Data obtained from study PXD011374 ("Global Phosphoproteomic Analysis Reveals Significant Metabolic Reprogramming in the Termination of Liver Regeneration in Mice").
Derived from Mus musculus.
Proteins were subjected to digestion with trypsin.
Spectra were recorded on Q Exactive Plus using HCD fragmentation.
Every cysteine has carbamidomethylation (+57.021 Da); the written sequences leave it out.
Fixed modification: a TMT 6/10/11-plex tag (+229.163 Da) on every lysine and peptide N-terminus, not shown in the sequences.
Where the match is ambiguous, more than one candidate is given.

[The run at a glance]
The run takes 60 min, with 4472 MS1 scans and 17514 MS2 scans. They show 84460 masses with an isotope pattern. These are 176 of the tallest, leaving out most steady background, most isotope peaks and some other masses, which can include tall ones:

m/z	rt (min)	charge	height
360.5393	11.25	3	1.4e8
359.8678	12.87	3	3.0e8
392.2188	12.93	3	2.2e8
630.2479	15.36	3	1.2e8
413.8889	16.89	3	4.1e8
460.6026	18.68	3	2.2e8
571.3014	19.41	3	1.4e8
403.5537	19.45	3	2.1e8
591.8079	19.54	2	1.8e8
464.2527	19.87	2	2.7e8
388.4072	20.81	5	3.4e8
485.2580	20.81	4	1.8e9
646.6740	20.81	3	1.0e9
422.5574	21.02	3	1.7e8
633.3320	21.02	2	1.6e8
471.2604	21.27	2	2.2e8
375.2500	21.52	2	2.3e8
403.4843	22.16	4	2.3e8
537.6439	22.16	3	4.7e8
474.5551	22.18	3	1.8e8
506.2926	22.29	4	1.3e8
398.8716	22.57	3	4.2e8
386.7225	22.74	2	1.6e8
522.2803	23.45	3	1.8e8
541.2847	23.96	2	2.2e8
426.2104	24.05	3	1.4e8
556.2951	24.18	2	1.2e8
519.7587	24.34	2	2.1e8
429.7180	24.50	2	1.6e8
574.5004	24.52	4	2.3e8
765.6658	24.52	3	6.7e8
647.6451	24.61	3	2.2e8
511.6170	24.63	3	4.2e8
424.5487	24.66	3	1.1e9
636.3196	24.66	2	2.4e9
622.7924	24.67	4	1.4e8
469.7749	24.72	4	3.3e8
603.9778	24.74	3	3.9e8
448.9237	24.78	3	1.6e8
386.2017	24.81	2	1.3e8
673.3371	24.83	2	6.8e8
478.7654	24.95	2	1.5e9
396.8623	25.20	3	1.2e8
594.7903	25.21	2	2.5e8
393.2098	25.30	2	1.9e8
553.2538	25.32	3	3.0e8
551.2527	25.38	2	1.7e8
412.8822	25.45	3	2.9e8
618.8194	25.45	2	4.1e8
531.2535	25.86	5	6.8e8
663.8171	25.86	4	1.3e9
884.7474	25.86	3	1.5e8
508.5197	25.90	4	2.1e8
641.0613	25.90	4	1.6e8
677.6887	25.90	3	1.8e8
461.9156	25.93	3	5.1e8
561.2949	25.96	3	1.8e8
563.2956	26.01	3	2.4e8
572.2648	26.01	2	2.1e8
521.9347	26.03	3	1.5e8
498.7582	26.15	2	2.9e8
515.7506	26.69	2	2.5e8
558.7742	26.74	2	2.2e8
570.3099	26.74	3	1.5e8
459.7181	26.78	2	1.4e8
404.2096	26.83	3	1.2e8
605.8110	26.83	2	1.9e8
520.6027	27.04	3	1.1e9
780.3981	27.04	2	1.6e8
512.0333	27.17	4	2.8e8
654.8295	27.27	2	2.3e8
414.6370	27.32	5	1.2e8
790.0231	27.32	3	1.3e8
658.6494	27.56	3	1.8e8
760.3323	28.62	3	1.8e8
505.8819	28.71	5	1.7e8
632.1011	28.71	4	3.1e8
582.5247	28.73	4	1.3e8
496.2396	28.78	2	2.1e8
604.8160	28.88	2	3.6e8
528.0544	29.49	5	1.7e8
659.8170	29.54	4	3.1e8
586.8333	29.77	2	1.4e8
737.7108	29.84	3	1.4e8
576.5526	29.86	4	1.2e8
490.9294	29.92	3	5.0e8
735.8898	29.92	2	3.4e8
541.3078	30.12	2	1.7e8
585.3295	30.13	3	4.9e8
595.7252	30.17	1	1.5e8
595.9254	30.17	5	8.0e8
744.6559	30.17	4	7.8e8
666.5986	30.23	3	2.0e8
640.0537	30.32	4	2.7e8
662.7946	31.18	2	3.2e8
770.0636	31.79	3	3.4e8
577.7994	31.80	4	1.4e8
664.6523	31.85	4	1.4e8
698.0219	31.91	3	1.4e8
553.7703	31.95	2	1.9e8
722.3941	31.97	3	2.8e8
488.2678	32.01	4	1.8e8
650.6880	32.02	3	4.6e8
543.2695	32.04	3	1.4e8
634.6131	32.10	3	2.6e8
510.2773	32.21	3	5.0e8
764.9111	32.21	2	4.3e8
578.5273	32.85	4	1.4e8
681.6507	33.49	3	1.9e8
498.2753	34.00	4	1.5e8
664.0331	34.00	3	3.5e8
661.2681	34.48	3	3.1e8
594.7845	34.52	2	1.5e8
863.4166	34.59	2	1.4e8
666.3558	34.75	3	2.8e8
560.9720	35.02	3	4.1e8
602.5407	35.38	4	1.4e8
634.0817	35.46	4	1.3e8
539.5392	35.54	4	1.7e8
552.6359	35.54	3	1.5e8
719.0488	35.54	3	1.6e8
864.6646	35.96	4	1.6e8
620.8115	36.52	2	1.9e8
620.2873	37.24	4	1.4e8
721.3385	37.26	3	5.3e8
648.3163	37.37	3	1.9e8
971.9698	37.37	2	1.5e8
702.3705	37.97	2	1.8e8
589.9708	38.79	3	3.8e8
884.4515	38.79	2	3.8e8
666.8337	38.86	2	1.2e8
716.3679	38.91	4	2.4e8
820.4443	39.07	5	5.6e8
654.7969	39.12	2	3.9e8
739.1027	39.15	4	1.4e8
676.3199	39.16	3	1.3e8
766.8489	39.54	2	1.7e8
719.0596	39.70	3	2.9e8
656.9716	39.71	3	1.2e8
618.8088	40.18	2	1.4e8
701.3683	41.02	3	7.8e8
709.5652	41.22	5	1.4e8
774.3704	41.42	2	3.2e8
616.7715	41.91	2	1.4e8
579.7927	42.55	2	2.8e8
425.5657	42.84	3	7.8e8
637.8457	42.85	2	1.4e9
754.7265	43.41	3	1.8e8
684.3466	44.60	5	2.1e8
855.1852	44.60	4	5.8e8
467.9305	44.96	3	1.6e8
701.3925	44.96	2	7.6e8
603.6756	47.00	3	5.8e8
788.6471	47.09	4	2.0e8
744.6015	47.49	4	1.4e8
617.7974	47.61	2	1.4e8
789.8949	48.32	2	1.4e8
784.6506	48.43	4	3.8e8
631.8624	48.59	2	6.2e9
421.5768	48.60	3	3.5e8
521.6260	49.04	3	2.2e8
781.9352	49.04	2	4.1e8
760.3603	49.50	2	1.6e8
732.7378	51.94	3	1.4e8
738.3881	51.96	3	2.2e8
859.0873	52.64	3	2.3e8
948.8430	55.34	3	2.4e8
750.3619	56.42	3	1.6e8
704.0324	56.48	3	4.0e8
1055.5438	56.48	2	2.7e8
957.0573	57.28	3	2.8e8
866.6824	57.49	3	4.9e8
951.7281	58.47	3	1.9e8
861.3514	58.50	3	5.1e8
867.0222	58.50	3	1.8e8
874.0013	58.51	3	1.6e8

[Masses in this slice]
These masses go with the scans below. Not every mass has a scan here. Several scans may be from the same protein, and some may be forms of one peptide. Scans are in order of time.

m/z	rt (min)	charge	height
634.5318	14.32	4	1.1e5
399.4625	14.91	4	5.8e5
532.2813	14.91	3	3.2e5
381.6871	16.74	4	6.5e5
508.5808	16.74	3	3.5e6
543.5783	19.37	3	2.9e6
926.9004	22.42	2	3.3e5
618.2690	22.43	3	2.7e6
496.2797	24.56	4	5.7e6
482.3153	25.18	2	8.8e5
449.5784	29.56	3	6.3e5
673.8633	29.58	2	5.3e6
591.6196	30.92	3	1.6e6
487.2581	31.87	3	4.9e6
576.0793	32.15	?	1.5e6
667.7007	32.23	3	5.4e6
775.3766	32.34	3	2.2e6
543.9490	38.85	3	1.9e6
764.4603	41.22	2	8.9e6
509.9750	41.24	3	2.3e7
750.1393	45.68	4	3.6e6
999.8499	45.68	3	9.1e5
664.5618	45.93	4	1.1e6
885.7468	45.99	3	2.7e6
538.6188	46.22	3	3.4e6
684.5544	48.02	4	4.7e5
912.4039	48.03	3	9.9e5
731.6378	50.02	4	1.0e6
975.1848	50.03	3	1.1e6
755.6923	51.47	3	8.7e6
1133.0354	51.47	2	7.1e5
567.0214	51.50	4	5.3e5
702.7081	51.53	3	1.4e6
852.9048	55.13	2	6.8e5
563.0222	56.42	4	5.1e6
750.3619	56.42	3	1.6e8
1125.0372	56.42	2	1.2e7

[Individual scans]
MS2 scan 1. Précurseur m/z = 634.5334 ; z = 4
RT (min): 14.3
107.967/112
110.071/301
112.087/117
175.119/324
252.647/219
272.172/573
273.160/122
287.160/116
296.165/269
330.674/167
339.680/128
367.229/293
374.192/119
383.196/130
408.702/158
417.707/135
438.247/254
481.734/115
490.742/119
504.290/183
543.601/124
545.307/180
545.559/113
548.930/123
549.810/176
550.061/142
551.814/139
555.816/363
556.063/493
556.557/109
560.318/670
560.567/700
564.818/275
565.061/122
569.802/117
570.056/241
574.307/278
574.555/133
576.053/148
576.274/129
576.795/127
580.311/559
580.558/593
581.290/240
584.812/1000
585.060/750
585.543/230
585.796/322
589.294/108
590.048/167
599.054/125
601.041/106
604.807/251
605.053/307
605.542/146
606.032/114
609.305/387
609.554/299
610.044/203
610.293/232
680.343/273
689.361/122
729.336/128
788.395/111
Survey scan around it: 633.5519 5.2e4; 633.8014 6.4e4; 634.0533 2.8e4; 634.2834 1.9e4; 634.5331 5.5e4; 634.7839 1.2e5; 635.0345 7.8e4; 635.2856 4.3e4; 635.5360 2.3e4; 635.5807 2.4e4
Putative peptide: HHSSSSQSGSSIQRHS[Phospho]PS[Phospho]PR
How sure: weak
Other contenders: HHSSSS[Phospho]QSGSSIQRHSPS[Phospho]PR (very weak); HHSS[Phospho]SSQSGSSIQRHSPS[Phospho]PR (very weak); HHSSS[Phospho]SQSGSSIQRHSPS[Phospho]PR (very weak)
From: Zinc finger CCCH domain-containing protein 13 (Zc3h13, E9Q784), if the peptide is right
Ion assignments (best match):
110.071 → imm H
112.087 → imm R-NH3
175.119 → y1
252.647 → b2(2+)
272.172 → y2
287.160 → b3-H2O(2+)
296.165 → b3(2+)
330.674 → b4-H2O(2+)
339.680 → b4(2+)
367.229 → b1
374.192 → b5-H2O(2+)
383.196 → b5(2+)
417.707 → b6-H2O(2+)
438.247 → y4-H3PO4
481.734 → b7-H2O(2+)
490.742 → b7(2+)
504.290 → b2
610.044 → precursor-H3PO4(4+)
610.293 → precursor-H3PO4(4+) 13C
729.336 → y13-H3PO4(2+)

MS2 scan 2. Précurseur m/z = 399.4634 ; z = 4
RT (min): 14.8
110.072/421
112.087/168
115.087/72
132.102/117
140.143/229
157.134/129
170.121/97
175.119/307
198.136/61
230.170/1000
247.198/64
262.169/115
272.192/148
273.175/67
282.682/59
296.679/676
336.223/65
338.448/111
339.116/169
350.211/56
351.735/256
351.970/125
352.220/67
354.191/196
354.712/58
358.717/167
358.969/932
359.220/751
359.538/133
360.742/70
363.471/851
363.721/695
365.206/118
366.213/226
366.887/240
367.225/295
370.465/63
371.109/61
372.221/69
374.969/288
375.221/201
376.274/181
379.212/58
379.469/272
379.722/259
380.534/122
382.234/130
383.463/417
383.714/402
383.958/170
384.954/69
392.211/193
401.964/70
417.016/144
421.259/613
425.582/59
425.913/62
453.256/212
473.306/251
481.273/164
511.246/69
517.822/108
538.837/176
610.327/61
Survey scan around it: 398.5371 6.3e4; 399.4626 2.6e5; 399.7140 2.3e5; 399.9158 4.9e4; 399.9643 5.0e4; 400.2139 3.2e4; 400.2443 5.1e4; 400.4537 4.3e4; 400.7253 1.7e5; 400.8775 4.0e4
Putative peptide: HRS[Phospho]PM[Oxidation]REK
How sure: very strong
From: Zinc finger CCCH domain-containing protein 13 (Zc3h13, E9Q784)
Ion assignments:
110.072 → imm H
112.087 → imm R-NH3
230.170 → intact tag
262.169 → b2(2+)
296.679 → b3-H3PO4(2+)
367.225 → b1
374.969 → precursor-H3PO4(4+)
375.221 → precursor-H3PO4(4+) 13C
376.274 → y1
383.463 → precursor-CH4SO(4+)
383.714 → precursor-CH4SO(4+) 13C
421.259 → y5-CH4SO(2+)
453.256 → y5(2+)

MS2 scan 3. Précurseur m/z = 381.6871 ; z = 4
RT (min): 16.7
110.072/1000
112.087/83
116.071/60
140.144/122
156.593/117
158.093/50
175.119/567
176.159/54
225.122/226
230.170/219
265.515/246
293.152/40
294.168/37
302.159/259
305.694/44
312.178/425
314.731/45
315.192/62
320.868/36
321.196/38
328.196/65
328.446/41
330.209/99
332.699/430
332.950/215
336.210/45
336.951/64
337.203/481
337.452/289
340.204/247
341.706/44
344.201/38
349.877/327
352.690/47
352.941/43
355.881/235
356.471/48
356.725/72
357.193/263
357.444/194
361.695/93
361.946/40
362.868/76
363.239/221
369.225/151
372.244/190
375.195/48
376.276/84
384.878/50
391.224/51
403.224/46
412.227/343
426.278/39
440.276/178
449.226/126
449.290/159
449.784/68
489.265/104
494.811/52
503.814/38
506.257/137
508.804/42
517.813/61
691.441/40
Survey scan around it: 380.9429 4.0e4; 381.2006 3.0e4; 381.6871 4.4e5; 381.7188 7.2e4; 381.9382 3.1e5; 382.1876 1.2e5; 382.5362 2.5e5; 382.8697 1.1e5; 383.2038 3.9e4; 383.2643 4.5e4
Putative peptide: S[Phospho]KS[Phospho]PGHHR
How sure: very strong
From: Pre-mRNA-splicing factor 38A (Prpf38a, Q4FK66)
Ion assignments:
110.072 → imm H
112.087 → imm R-NH3
156.593 → y2(2+)
158.093 → y1-NH3
175.119 → y1
225.122 → y3(2+)
230.170 → intact tag
294.168 → y2-H2O
302.159 → y5(2+)
312.178 → y2
357.193 → precursor-H3PO4(4+)
357.444 → precursor-H3PO4(4+) 13C
412.227 → b3-H3PO4(2+)
489.265 → b5-H3PO4(2+)
506.257 → y4

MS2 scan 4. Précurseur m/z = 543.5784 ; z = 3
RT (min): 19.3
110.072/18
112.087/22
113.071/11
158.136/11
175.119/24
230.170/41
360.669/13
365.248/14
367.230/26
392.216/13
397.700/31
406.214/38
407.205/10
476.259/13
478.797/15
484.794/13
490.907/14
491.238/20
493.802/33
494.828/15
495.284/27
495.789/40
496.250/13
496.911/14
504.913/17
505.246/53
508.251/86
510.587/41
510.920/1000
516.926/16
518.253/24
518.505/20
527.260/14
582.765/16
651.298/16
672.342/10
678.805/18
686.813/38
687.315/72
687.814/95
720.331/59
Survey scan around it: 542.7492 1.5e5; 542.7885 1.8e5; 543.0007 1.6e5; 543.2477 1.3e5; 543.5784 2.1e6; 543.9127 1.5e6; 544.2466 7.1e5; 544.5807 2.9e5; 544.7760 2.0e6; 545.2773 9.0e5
Putative peptide: HCQRPDTYS[Phospho]R
How sure: strong
Other contenders: HCQRPDT[Phospho]YSR (very weak)
From: Tuberin (Tsc2, Q61037)
Ion assignments (best match):
110.072 → imm H
112.087 → imm R-NH3
175.119 → y1
230.170 → intact tag
360.669 → y6-H3PO4(2+)
367.230 → b1
397.700 → b4-NH3(2+)
406.214 → b4(2+)
407.205 → y3-H3PO4
508.251 → y4-H3PO4
510.920 → precursor-H3PO4(3+)
527.260 → b2
582.765 → y9-H3PO4(2+)
720.331 → y6-H3PO4

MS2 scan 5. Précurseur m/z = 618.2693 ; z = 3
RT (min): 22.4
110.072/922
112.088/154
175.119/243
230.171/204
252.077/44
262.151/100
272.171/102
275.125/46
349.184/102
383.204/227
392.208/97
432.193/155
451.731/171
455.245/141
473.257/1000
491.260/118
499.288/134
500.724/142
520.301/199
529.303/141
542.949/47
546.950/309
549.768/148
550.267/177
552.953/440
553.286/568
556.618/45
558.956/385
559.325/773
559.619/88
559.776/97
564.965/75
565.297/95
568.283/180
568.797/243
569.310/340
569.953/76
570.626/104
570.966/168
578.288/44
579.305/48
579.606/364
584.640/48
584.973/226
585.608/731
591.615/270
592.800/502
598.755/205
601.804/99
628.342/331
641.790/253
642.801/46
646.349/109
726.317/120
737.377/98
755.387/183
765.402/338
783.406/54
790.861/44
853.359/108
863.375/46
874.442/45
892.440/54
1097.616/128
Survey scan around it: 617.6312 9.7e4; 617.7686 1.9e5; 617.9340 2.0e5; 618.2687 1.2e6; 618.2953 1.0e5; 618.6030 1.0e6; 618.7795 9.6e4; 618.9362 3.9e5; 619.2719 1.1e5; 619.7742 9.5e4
Putative peptide: SSS[Phospho]PGQHHS[Phospho]PLSSR
How sure: strong
Other contenders: S[Phospho]SSPGQHHS[Phospho]PLSSR (very weak); SS[Phospho]SPGQHHS[Phospho]PLSSR (very weak)
From: Zinc finger CCCH domain-containing protein 13 (Zc3h13, E9Q784)
Ion assignments (best match):
110.072 → imm H
112.088 → imm R-NH3
175.119 → y1
230.171 → intact tag
262.151 → y2
275.125 → internal HH
349.184 → y3
383.204 → y7-H3PO4(2+)
432.193 → y7(2+)
451.731 → y8-H3PO4(2+)
473.257 → b3-H3PO4
500.724 → y8(2+)
559.325 → y5
585.608 → precursor-H3PO4(3+)
592.800 → y11-H3PO4(2+)
598.755 → b9-H3PO4(2+)
628.342 → y6-H3PO4
641.790 → y11(2+)
726.317 → y6
755.387 → b6-H3PO4
765.402 → y7-H3PO4
790.861 → b13-H3PO4(2+)
853.359 → b6
863.375 → y7
892.440 → b7-H3PO4

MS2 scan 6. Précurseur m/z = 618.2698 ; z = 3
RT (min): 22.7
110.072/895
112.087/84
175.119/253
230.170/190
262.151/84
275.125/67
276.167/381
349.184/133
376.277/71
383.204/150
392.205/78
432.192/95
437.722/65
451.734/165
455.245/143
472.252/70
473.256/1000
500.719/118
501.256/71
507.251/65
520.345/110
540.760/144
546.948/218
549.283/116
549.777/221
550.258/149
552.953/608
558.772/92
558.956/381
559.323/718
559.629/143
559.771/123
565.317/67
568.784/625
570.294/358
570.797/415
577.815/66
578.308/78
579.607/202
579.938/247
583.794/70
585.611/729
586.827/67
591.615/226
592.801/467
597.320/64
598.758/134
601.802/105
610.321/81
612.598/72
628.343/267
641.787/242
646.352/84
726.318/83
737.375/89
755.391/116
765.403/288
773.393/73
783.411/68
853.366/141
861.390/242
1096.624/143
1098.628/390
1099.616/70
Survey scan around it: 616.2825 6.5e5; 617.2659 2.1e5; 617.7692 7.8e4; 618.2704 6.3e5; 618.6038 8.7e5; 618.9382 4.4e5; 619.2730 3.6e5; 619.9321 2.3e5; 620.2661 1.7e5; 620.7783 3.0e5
Same precursor as scan 5 and at about the same time. The peaks in common include scan 5's y1, y2, y3, y5, y6, y7(2+), y8(2+) and y11(2+).
Putative peptide: SSS[Phospho]PGQHHS[Phospho]PLSSR
How sure: strong
Other contenders: SS[Phospho]SPGQHHS[Phospho]PLSSR (very weak); S[Phospho]SSPGQHHS[Phospho]PLSSR (very weak)
From: Zinc finger CCCH domain-containing protein 13 (Zc3h13, E9Q784)
Ion assignments (best match):
110.072 → imm H
112.087 → imm R-NH3
175.119 → y1
230.170 → intact tag
262.151 → y2
275.125 → internal HH
349.184 → y3
383.204 → y7-H3PO4(2+)
432.192 → y7(2+)
451.734 → y8-H3PO4(2+)
473.256 → b3-H3PO4
500.719 → y8(2+)
559.323 → y5
585.611 → precursor-H3PO4(3+)
592.801 → y11-H3PO4(2+)
598.758 → b9-H3PO4(2+)
612.598 → precursor-NH3(3+)
628.343 → y6-H3PO4
641.787 → y11(2+)
726.318 → y6
755.391 → b6-H3PO4
765.403 → y7-H3PO4
853.366 → b6

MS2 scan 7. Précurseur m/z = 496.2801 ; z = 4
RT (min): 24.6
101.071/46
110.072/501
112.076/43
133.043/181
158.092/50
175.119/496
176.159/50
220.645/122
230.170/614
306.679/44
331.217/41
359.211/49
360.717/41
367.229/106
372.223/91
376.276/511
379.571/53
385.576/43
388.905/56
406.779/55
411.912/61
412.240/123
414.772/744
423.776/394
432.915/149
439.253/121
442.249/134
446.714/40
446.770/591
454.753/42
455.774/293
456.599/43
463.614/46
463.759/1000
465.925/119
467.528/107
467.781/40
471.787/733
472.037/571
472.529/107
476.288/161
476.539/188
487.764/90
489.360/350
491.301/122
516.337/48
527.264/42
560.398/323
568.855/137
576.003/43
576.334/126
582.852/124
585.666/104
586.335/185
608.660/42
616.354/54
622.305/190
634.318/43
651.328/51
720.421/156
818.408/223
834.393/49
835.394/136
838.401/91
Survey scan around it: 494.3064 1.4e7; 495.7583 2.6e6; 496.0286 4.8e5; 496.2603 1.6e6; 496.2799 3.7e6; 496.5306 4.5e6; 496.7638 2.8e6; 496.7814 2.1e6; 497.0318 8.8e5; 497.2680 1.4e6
Putative peptide: RKS[Phospho]QSHCALK
How sure: moderate
From: Myoneurin (Mynn, Q99MD8), if the peptide is right
Ion assignments:
101.071 → imm Q
110.072 → imm H
133.043 → imm C(cam)
230.170 → intact tag
360.717 → y4(2+)
376.276 → y1
406.779 → b3-H3PO4(2+)
446.770 → b3-H2O(2+)
455.774 → b3(2+)
463.759 → y6-H2O(2+)
471.787 → precursor-H3PO4(4+)
472.037 → precursor-H3PO4(4+) 13C
489.360 → y2
560.398 → y3
582.852 → b6-H3PO4(2+)
720.421 → y4

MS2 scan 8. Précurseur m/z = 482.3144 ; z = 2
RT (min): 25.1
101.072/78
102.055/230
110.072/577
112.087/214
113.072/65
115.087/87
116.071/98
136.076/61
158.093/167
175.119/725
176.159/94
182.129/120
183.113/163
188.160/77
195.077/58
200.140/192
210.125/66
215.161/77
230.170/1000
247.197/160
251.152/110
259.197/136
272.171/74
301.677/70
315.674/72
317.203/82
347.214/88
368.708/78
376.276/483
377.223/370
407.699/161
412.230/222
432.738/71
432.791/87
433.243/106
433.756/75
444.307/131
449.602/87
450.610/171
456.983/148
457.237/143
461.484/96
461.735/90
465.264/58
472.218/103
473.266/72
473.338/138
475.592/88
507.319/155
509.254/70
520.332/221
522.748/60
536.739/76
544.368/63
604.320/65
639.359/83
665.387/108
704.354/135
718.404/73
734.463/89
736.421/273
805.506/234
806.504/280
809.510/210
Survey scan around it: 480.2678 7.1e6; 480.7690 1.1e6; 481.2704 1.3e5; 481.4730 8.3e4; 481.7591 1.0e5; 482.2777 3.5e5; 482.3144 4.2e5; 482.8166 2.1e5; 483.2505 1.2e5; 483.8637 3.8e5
Putative peptide: no reliable match

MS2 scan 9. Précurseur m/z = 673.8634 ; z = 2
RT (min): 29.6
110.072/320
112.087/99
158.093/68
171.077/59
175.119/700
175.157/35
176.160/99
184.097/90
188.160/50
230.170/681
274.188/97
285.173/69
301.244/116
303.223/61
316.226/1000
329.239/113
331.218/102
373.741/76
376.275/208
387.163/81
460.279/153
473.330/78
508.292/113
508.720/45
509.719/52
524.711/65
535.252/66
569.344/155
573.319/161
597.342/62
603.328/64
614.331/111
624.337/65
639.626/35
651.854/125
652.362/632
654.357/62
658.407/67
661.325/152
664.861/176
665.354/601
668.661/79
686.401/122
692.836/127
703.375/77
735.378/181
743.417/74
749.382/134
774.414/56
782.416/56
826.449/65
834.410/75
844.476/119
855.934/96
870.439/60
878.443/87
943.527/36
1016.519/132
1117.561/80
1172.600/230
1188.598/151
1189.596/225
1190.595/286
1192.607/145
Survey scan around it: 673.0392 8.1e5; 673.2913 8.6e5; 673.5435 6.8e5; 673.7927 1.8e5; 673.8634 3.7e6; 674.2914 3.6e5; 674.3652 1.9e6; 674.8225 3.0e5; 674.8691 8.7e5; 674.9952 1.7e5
Putative peptide: TNQIGTVNDR
How sure: very strong
From: IST1 homolog (Ist1, Q9CX00)
Ion assignments:
112.087 → imm R-NH3
158.093 → y1-NH3
175.119 → y1
230.170 → intact tag
303.223 → a1
331.218 → b1
387.163 → y3-NH3
573.319 → b3
658.407 → a4
661.325 → y6
664.861 → precursor-H2O(2+)
665.354 → precursor-NH3(2+)
686.401 → b4
743.417 → b5
774.414 → y7
826.449 → b6-H2O
844.476 → b6
943.527 → b7
1016.519 → y9
1172.600 → b9

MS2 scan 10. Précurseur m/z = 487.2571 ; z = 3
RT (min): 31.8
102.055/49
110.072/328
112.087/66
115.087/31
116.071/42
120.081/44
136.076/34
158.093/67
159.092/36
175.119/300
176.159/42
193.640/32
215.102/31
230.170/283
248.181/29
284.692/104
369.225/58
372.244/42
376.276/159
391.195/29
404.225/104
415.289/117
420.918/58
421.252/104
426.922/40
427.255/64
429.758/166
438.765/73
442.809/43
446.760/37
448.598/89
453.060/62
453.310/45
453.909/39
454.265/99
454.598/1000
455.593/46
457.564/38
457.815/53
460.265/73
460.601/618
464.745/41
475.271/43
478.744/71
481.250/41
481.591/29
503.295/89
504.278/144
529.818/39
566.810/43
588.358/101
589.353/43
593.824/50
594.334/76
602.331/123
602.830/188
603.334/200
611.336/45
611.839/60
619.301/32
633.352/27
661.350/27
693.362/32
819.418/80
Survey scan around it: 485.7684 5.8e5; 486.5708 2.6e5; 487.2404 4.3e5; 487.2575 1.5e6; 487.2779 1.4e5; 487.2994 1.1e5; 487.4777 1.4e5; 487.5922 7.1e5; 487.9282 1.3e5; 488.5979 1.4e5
Putative peptide: SKS[Phospho]DLSER
How sure: weak
Other contenders: S[Phospho]KSDLSER (weak)
From: Protein FAM110A (Fam110a, Q8R184)
Ion assignments (best match):
102.055 → imm E
112.087 → imm R-NH3
158.093 → y1-NH3
175.119 → y1
230.170 → intact tag
372.244 → b3-H3PO4(2+)
391.195 → y3
429.758 → b4-H3PO4(2+)
454.598 → precursor-H3PO4(3+)
478.744 → b4(2+)
481.250 → precursor-H2O(3+)
504.278 → y4
529.818 → b6-H3PO4(2+)
594.334 → b7-H3PO4(2+)
619.301 → y5

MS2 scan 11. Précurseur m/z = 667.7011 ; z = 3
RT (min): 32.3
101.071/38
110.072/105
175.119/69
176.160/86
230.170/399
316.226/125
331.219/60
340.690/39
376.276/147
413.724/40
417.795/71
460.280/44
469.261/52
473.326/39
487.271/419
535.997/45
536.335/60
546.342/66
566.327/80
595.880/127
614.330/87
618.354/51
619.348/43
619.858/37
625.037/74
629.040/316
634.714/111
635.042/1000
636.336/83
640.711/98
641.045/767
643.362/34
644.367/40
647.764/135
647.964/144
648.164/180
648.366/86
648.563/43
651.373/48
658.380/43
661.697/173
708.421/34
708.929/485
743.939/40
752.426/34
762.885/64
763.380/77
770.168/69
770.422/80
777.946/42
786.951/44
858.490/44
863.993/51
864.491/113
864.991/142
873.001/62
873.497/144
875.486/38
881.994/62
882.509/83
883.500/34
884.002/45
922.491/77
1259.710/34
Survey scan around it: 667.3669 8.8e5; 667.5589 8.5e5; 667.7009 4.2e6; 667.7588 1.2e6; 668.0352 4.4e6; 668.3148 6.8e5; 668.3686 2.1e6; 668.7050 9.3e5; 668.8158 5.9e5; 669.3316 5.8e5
Putative peptide: TSS[Phospho]PEVQETKK
How sure: strong
Other contenders: TS[Phospho]SPEVQETKK (very weak)
From: DNA repair endonuclease XPF (Ercc4, Q9QZD4)
Ion assignments (best match):
101.071 → imm Q
230.170 → intact tag
331.219 → b1
376.276 → y1
417.795 → y3(2+)
487.271 → b3-H3PO4
546.342 → y5(2+)
595.880 → y6(2+)
635.042 → precursor-H3PO4(3+)
661.697 → precursor-H2O(3+)
708.929 → y8(2+)
786.951 → y10-H3PO4(2+)

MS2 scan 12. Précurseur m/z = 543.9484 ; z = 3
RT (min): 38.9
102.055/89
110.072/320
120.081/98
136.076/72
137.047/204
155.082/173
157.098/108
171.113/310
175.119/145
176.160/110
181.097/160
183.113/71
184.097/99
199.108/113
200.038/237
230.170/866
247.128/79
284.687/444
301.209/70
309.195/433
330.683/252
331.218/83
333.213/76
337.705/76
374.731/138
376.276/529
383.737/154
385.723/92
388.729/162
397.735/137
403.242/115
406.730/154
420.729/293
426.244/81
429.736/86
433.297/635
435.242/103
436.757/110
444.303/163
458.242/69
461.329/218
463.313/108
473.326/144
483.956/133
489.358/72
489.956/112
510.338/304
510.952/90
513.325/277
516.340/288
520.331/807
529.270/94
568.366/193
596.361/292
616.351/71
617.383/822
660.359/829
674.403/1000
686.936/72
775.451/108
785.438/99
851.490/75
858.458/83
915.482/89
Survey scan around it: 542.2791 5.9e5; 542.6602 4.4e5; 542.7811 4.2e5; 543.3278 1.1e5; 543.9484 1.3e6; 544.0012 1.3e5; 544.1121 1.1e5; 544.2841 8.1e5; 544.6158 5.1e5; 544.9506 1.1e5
Putative peptide: TLS[Phospho]M[Oxidation]PTGPSGK
How sure: very strong
From: Guanine nucleotide exchange factor subunit RIC1 (Ric1, Q69ZJ7)
Ion assignments:
155.082 → internal GP
171.113 → internal PT-CO
181.097 → internal PT-H2O
199.108 → internal PT
230.170 → intact tag
309.195 → y4(2+)
331.218 → b1
337.705 → y5(2+)
376.276 → y1
433.297 → y2
436.757 → y7(2+)
444.303 → b2
513.325 → b3-H3PO4
520.331 → y3
617.383 → y4
660.359 → b4-H3PO4
674.403 → y5
775.451 → y6
858.458 → b6-H3PO4
915.482 → b7-H3PO4

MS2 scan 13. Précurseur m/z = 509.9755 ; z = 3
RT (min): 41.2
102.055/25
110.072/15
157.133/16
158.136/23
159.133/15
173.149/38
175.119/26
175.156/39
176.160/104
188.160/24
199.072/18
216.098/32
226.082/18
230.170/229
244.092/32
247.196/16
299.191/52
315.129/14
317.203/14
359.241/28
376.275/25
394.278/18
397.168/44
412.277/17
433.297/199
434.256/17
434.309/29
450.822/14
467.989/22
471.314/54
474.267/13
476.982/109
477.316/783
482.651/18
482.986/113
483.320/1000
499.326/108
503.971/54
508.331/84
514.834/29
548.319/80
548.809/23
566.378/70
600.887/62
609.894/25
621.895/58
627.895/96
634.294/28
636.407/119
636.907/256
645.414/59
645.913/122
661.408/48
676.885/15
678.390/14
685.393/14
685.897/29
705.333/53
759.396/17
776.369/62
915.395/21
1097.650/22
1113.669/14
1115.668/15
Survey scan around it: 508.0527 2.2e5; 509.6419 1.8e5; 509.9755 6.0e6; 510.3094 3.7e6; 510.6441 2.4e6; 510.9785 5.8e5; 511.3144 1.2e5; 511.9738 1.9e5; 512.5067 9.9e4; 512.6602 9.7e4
Putative peptide: S[Phospho]IKLDGK
How sure: very strong
From: Ras GTPase-activating-like protein IQGAP2 (Iqgap2, Q3UQ44)
Ion assignments:
230.170 → intact tag
376.275 → y1
397.168 → b1
412.277 → b2-H3PO4
433.297 → y2
434.256 → b3(2+)
477.316 → precursor-H3PO4(3+)
499.326 → b5-H3PO4(2+)
503.971 → precursor-H2O(3+)
548.319 → y3
566.378 → y6(2+)
661.408 → y4

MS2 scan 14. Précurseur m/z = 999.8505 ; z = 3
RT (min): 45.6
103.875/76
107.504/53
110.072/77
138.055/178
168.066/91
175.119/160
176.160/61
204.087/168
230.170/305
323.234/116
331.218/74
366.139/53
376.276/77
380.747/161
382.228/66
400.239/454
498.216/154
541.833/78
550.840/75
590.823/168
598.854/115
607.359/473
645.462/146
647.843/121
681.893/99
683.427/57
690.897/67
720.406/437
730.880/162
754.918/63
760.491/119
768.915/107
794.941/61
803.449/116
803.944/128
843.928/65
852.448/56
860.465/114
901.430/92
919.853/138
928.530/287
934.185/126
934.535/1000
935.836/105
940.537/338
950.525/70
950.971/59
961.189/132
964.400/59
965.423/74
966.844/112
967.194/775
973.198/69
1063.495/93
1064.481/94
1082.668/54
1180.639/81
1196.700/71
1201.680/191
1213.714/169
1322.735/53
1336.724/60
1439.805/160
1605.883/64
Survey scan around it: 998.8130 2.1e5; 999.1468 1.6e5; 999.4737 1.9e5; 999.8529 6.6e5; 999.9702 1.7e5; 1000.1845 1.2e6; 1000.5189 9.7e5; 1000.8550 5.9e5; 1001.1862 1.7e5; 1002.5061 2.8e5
Putative peptide: TS[Phospho]PLKDNPS[Phospho]PEPQLDDIKR
How sure: very strong
From: ELL-associated factor 1 (Eaf1, Q9D4C5)
Ion assignments:
175.119 → y1
230.170 → intact tag
323.234 → y3(2+)
331.218 → b1
380.747 → y4(2+)
400.239 → b2-H3PO4
498.216 → b2
541.833 → b6-H3PO4(2+)
590.823 → b6(2+)
598.854 → b7-H3PO4(2+)
607.359 → y8(2+)
645.462 → y3
647.843 → b7(2+)
683.427 → internal PLKD
720.406 → y10(2+)
730.880 → b9-H3PO4(2+)
754.918 → y11-H3PO4(2+)
760.491 → y4
803.449 → y12-H3PO4(2+)
803.944 → y12-H3PO4(2+) 13C
843.928 → b11-H3PO4(2+)
860.465 → y13-H3PO4(2+)
967.194 → precursor-H3PO4(3+)
1082.668 → b6-H3PO4
1180.639 → b6
1196.700 → b7-H3PO4
1201.680 → y17-H3PO4(2+)
1213.714 → y8
1439.805 → y10
1605.883 → y12-H3PO4

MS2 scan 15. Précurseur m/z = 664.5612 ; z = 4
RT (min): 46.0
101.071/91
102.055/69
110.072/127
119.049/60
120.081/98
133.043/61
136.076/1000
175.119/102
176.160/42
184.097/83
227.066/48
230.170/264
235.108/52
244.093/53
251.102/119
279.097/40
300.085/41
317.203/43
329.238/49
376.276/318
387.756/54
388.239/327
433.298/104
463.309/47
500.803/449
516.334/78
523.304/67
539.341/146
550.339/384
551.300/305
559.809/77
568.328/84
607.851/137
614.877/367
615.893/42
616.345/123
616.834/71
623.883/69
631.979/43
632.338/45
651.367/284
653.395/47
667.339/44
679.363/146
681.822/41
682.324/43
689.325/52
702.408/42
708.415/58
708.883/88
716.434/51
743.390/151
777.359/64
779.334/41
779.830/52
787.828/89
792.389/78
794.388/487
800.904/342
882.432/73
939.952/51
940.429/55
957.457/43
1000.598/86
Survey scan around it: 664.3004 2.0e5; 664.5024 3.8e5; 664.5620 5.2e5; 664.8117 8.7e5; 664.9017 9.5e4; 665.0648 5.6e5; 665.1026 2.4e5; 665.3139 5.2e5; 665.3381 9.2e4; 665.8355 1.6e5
Putative peptide: SAYQDYDS[Phospho]DSDVPEELKR
How sure: very strong
From: Syndetin (Vps50, Q8CI71)
Ion assignments:
101.071 → imm Q
102.055 → imm E
136.076 → imm Y
175.119 → y1
230.170 → intact tag
235.108 → internal AY
244.093 → internal QD
251.102 → internal DY-CO
279.097 → internal DY
317.203 → b1
387.756 → y4(2+)
388.239 → b2
500.803 → y6(2+)
523.304 → a3
550.339 → y7(2+)
551.300 → b3
607.851 → y8(2+)
651.367 → y9(2+)
679.363 → b4
708.883 → y10(2+)
743.390 → y11-H3PO4(2+)
777.359 → b5-NH3
794.388 → b5
800.904 → y12-H3PO4(2+)
882.432 → y13-H3PO4(2+)
939.952 → y14-H3PO4(2+)
940.429 → b6-NH3
957.457 → b6
1000.598 → y6

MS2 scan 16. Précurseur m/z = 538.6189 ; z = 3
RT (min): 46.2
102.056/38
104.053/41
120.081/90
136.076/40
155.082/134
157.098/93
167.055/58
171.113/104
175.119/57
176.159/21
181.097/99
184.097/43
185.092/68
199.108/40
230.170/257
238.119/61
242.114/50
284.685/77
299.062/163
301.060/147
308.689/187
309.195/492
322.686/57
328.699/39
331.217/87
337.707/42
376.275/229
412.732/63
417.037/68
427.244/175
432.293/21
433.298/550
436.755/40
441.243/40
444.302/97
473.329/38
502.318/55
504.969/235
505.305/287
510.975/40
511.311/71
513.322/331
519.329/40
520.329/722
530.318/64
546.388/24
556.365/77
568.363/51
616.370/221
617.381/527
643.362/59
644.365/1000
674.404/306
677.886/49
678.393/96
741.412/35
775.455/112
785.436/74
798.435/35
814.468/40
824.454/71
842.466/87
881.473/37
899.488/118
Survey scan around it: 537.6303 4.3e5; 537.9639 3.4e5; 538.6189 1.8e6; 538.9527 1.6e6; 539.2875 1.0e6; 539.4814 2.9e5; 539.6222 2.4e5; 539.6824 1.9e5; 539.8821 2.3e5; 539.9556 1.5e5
Compared with scan 12, this peptide measures about 15.99 Da lighter. The peaks in common include that scan's y2, y3, y4, y4(2+), y5, y5(2+), y6 and y7(2+).
Putative peptide: TLS[Phospho]MPTGPSGK
How sure: very strong
From: Guanine nucleotide exchange factor subunit RIC1 (Ric1, Q69ZJ7)
Ion assignments:
104.053 → imm M
155.082 → internal GP
157.098 → internal PS-CO
171.113 → internal PT-CO
181.097 → internal PT-H2O
185.092 → internal PS
199.108 → internal PT
230.170 → intact tag
242.114 → internal GPS
309.195 → y4(2+)
328.699 → y5-H2O(2+)
331.217 → b1
337.707 → y5(2+)
376.275 → y1
433.298 → y2
436.755 → y7(2+)
444.302 → b2
502.318 → y3-H2O
513.322 → b3-H3PO4
520.329 → y3
617.381 → y4
644.365 → b4-H3PO4
674.404 → y5
741.412 → b5-H3PO4
775.455 → y6
842.466 → b6-H3PO4
899.488 → b7-H3PO4

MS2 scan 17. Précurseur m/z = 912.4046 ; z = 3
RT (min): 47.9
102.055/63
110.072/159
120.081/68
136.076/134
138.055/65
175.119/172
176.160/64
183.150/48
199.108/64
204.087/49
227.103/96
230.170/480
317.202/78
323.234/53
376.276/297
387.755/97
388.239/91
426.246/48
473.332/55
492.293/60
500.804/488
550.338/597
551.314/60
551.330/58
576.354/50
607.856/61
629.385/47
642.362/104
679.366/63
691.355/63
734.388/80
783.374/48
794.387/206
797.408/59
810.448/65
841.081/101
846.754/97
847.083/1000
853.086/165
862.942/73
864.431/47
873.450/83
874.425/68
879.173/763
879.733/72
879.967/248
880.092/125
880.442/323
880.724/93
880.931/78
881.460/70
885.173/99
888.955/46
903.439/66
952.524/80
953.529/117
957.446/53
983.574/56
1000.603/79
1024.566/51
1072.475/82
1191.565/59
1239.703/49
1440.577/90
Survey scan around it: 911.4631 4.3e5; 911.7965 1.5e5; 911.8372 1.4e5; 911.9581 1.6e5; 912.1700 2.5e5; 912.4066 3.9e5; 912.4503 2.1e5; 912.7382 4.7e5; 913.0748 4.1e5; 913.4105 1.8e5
Relative to scan 15, this peptide measures about 79.98 Da heavier. Shared peaks include scan 15's b5, b6, y1, y4(2+), y6, y6(2+), y7(2+) and y8(2+). Moved by the same mass, divided by the ion's charge: scan 15's y9(2+) to 691.355.
Putative peptide: SAYQDYDS[Phospho]DS[Phospho]DVPEELKR
How sure: very strong
From: Syndetin (Vps50, Q8CI71)
Ion assignments:
102.055 → imm E
136.076 → imm Y
175.119 → y1
230.170 → intact tag
317.202 → b1
323.234 → y3(2+)
387.755 → y4(2+)
388.239 → b2
492.293 → y6-NH3(2+)
500.804 → y6(2+)
550.338 → y7(2+)
607.856 → y8(2+)
642.362 → y9-H3PO4(2+)
679.366 → b4
691.355 → y9(2+)
783.374 → y11-H3PO4(2+)
794.387 → b5
957.446 → b6
983.574 → y6-NH3
1000.603 → y6
1072.475 → b7

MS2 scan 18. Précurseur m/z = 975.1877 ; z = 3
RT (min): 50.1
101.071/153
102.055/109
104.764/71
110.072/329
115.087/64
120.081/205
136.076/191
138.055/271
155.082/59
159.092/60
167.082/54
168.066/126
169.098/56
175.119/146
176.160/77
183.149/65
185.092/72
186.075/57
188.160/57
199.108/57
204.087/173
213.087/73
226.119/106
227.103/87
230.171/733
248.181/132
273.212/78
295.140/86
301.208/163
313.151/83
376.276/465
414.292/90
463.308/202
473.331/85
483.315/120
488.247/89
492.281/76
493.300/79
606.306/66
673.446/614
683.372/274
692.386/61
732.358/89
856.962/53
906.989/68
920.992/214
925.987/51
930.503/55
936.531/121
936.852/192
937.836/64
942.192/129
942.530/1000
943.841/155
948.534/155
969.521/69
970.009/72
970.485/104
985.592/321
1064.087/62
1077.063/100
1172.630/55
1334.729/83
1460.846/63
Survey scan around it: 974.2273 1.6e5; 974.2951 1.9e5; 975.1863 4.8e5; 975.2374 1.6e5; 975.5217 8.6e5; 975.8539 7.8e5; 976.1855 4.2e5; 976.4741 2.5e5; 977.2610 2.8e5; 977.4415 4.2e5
Putative peptide: AIS[Phospho]SEGARPAVDLSFQPSQPLSK
How sure: strong
Other contenders: AISS[Phospho]EGARPAVDLSFQPSQPLSK (very weak)
From: Tuberin (Tsc2, Q61037)
Ion assignments (best match):
101.071 → imm Q
102.055 → imm E
120.081 → imm F
167.082 → internal PS-H2O
169.098 → internal PA
185.092 → internal PS
226.119 → internal QP
230.171 → intact tag
273.212 → a1
295.140 → internal QPS-H2O
301.208 → b1
313.151 → internal QPS
376.276 → y1
414.292 → b2
463.308 → y2
483.315 → b3-H3PO4
492.281 → b8-H3PO4(2+)
493.300 → y7(2+)
673.446 → y4
683.372 → b12-H3PO4(2+)
732.358 → b12(2+)
856.962 → b15-H3PO4(2+)
920.992 → b16-H3PO4(2+)
942.530 → precursor-H3PO4(3+)
985.592 → y7
1064.087 → y18(2+)
1077.063 → b19-H3PO4(2+)
1460.846 → y11

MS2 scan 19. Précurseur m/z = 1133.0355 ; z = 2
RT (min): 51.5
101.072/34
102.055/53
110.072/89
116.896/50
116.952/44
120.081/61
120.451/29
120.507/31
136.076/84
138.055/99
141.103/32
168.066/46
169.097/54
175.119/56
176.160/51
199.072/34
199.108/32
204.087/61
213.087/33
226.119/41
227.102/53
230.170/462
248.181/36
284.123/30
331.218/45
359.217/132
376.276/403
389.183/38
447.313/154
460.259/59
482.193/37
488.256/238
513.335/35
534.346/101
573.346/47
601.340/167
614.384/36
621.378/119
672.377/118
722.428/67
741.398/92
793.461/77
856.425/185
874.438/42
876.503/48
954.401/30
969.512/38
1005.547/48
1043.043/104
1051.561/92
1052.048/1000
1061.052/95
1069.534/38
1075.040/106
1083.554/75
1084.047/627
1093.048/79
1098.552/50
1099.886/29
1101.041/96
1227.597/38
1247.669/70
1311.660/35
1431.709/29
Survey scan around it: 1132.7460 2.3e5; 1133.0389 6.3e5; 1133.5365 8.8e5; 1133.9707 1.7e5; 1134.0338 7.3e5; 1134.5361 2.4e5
Putative peptide: EELAS[Phospho]DLEEM[Oxidation]ATSSAK
How sure: very strong
From: Nucleolar protein 56 (Nop56, Q9D6Z1)
Ion assignments:
102.055 → imm E
230.170 → intact tag
331.218 → a1
359.217 → b1
376.276 → y1
447.313 → y2
460.259 → a2
488.256 → b2
534.346 → y3
573.346 → a3
601.340 → b3
621.378 → y4
672.377 → b4
722.428 → y5
741.398 → b5-H3PO4
793.461 → y6
856.425 → b6-H3PO4
876.503 → y7-CH4SO
954.401 → b6
969.512 → b7-H3PO4
1005.547 → y8-CH4SO
1069.534 → y8
1084.047 → precursor-H3PO4(2+)
1098.552 → b8-H3PO4
1101.041 → precursor-CH4SO(2+)
1227.597 → b9-H3PO4
1247.669 → y10-CH4SO
1311.660 → y10

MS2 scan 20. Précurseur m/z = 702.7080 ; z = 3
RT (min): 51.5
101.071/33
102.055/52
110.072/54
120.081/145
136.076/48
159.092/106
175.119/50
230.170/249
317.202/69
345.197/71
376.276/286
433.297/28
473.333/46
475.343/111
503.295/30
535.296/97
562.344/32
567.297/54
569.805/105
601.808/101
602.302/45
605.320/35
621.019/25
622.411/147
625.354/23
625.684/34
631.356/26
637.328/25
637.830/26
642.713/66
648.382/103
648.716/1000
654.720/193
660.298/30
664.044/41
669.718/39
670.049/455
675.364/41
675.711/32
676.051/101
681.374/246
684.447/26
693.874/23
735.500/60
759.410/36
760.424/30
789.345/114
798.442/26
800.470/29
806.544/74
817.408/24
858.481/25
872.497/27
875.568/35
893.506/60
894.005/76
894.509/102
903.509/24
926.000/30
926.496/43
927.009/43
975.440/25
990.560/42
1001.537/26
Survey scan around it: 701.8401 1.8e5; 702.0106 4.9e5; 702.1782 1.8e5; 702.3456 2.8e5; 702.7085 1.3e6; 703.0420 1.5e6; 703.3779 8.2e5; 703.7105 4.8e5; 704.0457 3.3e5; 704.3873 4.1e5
Putative peptide: DM[Oxidation]LGSLRDS[Phospho]ALFVK
How sure: strong
From: Cdc42 effector protein 4 (Cdc42ep4, Q9JM96)
Ion assignments:
120.081 → imm F
230.170 → intact tag
317.202 → a1
345.197 → b1
376.276 → y1
475.343 → y2
567.297 → b8(2+)
601.808 → b9-H3PO4(2+)
605.320 → b3
622.411 → y3
637.328 → b10-H3PO4(2+)
637.830 → b10-H3PO4(2+) 13C
670.049 → precursor-H3PO4(3+)
681.374 → precursor-CH4SO(3+)
693.874 → b11-H3PO4(2+)
735.500 → y4
806.544 → y5
875.568 → y6-H3PO4
1001.537 → b7-NH3

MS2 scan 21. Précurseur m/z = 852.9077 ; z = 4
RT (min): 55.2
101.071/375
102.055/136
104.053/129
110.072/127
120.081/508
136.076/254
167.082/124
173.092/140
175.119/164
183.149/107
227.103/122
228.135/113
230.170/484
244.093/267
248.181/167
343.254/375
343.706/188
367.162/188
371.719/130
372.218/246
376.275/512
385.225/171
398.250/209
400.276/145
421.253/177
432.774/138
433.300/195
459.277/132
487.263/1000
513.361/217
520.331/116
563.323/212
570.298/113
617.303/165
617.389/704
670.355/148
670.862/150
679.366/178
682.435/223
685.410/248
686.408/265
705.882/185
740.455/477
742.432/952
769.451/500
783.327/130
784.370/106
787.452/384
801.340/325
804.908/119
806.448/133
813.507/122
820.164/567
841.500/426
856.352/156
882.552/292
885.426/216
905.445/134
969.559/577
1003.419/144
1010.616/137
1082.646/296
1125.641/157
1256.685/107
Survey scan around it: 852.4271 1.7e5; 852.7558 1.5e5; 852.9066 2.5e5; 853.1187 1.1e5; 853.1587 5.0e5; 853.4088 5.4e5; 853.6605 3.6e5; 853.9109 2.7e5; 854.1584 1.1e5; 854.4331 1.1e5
Putative peptide: VALGDGVQLPPGDYSTT[Phospho]PGGTLFSTT[Phospho]PGGTR
How sure: very weak
Other contenders: VALGDGVQLPPGDYS[Phospho]TTPGGTLFSTT[Phospho]PGGTR (very weak); VALGDGVQLPPGDYSTTPGGT[Phospho]LFSTT[Phospho]PGGTR (very weak); VALGDGVQLPPGDYST[Phospho]TPGGTLFSTT[Phospho]PGGTR (very weak)
From: Eukaryotic translation initiation factor 4E-binding protein 1 (Eif4ebp1, Q60876), if the peptide is right
Ion assignments (best match):
101.071 → imm Q
120.081 → imm F
136.076 → imm Y
175.119 → y1
230.170 → intact tag
367.162 → internal PPGD
400.276 → b2
487.263 → y5
513.361 → b3
570.298 → y6-H3PO4
685.410 → b5
742.432 → b6
813.507 → a7
841.500 → b7
856.352 → y8
905.445 → y9-H3PO4
969.559 → b8
1003.419 → y9
1082.646 → b9

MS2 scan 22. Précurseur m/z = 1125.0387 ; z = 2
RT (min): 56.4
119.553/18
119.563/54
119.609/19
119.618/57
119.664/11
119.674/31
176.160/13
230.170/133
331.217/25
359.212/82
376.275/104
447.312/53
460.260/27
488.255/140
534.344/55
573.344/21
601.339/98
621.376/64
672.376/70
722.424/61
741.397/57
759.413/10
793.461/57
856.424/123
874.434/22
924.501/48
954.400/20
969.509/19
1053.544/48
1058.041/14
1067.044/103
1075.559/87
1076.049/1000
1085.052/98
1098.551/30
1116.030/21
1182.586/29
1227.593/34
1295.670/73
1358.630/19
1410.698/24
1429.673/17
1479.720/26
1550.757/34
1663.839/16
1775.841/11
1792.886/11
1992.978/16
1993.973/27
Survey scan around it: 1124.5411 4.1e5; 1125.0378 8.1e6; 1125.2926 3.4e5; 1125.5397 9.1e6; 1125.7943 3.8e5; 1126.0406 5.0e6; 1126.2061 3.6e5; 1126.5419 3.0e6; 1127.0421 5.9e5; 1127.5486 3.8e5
Against scan 19, this peptide measures about 15.99 Da lighter. Shared peaks include that scan's b4, b6, y1, y2, y3, y4, y5 and y6. Moved by the same mass: that scan's y8 to 1053.544, y10 to 1295.670.
Putative peptide: EELAS[Phospho]DLEEMATSSAK
How sure: very strong
From: Nucleolar protein 56 (Nop56, Q9D6Z1)
Ion assignments:
230.170 → intact tag
331.217 → a1
359.212 → b1
376.275 → y1
447.312 → y2
460.260 → a2
488.255 → b2
534.344 → y3
573.344 → a3
601.339 → b3
621.376 → y4
672.376 → b4
722.424 → y5
741.397 → b5-H3PO4
793.461 → y6
856.424 → b6-H3PO4
924.501 → y7
954.400 → b6
969.509 → b7-H3PO4
1053.544 → y8
1076.049 → precursor-H3PO4(2+)
1098.551 → b8-H3PO4
1116.030 → precursor-H2O(2+)
1182.586 → y9
1227.593 → b9-H3PO4
1295.670 → y10
1358.630 → b10-H3PO4
1410.698 → y11
1429.673 → b11-H3PO4
1479.720 → y12-H3PO4
1550.757 → y13-H3PO4
1663.839 → y14-H3PO4
1792.886 → y15-H3PO4

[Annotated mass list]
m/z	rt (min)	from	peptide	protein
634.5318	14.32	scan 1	HHSSSSQSGSSIQRHS[Phospho]PS[Phospho]PR (only a guess)	Zc3h13, if the peptide is right
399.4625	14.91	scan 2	HRS[Phospho]PM[Oxidation]REK	Zc3h13
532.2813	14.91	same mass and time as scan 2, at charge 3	HRS[Phospho]PM[Oxidation]REK	Zc3h13
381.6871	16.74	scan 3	S[Phospho]KS[Phospho]PGHHR	Prpf38a
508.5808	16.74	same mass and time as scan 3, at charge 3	S[Phospho]KS[Phospho]PGHHR	Prpf38a
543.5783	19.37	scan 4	HCQRPDTYS[Phospho]R (site uncertain)	Tsc2
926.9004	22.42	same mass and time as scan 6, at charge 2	SSS[Phospho]PGQHHS[Phospho]PLSSR (site uncertain)	Zc3h13
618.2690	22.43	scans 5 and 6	SSS[Phospho]PGQHHS[Phospho]PLSSR (site uncertain)	Zc3h13
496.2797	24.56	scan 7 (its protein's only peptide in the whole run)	RKS[Phospho]QSHCALK (uncertain)	Mynn, if the peptide is right (rests on one peptide)
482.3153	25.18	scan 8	unknown	-
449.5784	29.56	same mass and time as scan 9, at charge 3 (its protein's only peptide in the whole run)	TNQIGTVNDR	Ist1 (rests on one peptide)
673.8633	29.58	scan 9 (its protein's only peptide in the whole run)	TNQIGTVNDR	Ist1 (rests on one peptide)
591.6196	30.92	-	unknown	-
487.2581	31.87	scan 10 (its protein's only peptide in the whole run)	SKS[Phospho]DLSER (site uncertain)	Fam110a (rests on one peptide)
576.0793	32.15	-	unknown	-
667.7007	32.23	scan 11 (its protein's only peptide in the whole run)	TSS[Phospho]PEVQETKK (site uncertain)	Ercc4 (rests on one peptide)
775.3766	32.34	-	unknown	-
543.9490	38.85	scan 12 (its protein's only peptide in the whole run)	TLS[Phospho]M[Oxidation]PTGPSGK	Ric1 (rests on one peptide)
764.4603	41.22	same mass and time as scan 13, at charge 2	S[Phospho]IKLDGK	Iqgap2
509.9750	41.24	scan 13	S[Phospho]IKLDGK	Iqgap2
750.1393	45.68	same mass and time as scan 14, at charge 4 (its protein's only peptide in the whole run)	TS[Phospho]PLKDNPS[Phospho]PEPQLDDIKR	Eaf1 (rests on one peptide)
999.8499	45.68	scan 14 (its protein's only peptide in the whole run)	TS[Phospho]PLKDNPS[Phospho]PEPQLDDIKR	Eaf1 (rests on one peptide)
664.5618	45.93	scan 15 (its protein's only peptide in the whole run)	SAYQDYDS[Phospho]DSDVPEELKR	Vps50 (rests on one peptide)
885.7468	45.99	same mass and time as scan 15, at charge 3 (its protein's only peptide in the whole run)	SAYQDYDS[Phospho]DSDVPEELKR	Vps50 (rests on one peptide)
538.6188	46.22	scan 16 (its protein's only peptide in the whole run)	TLS[Phospho]MPTGPSGK	Ric1 (rests on one peptide)
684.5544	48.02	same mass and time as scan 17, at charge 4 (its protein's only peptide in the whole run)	SAYQDYDS[Phospho]DS[Phospho]DVPEELKR	Vps50 (rests on one peptide)
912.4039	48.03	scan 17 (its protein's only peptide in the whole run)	SAYQDYDS[Phospho]DS[Phospho]DVPEELKR	Vps50 (rests on one peptide)
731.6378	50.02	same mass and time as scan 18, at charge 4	AIS[Phospho]SEGARPAVDLSFQPSQPLSK (site uncertain)	Tsc2
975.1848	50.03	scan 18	AIS[Phospho]SEGARPAVDLSFQPSQPLSK (site uncertain)	Tsc2
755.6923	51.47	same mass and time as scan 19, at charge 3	EELAS[Phospho]DLEEM[Oxidation]ATSSAK	Nop56
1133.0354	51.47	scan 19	EELAS[Phospho]DLEEM[Oxidation]ATSSAK	Nop56
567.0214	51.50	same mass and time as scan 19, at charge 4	EELAS[Phospho]DLEEM[Oxidation]ATSSAK	Nop56
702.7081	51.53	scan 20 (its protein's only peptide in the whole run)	DM[Oxidation]LGSLRDS[Phospho]ALFVK	Cdc42ep4 (rests on one peptide)
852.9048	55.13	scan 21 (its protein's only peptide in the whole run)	VALGDGVQLPPGDYSTT[Phospho]PGGTLFSTT[Phospho]PGGTR (only a guess)	Eif4ebp1, if the peptide is right (rests on one peptide)
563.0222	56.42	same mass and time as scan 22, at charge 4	EELAS[Phospho]DLEEMATSSAK	Nop56
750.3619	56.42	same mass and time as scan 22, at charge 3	EELAS[Phospho]DLEEMATSSAK	Nop56
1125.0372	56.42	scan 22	EELAS[Phospho]DLEEMATSSAK	Nop56

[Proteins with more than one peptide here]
- Scans 2, 5 and 6: 2 peptides of Zinc finger CCCH domain-containing protein 13 (Zc3h13, E9Q784). These scans cover residues 316-329 and 390-397 of its 1729 residues. Scan 1 may belong here too.
- Scans 4 and 18: 2 peptides of Tuberin (Tsc2, Q61037). These scans cover residues 1328-1337 and 1363-1385 of its 1814 residues.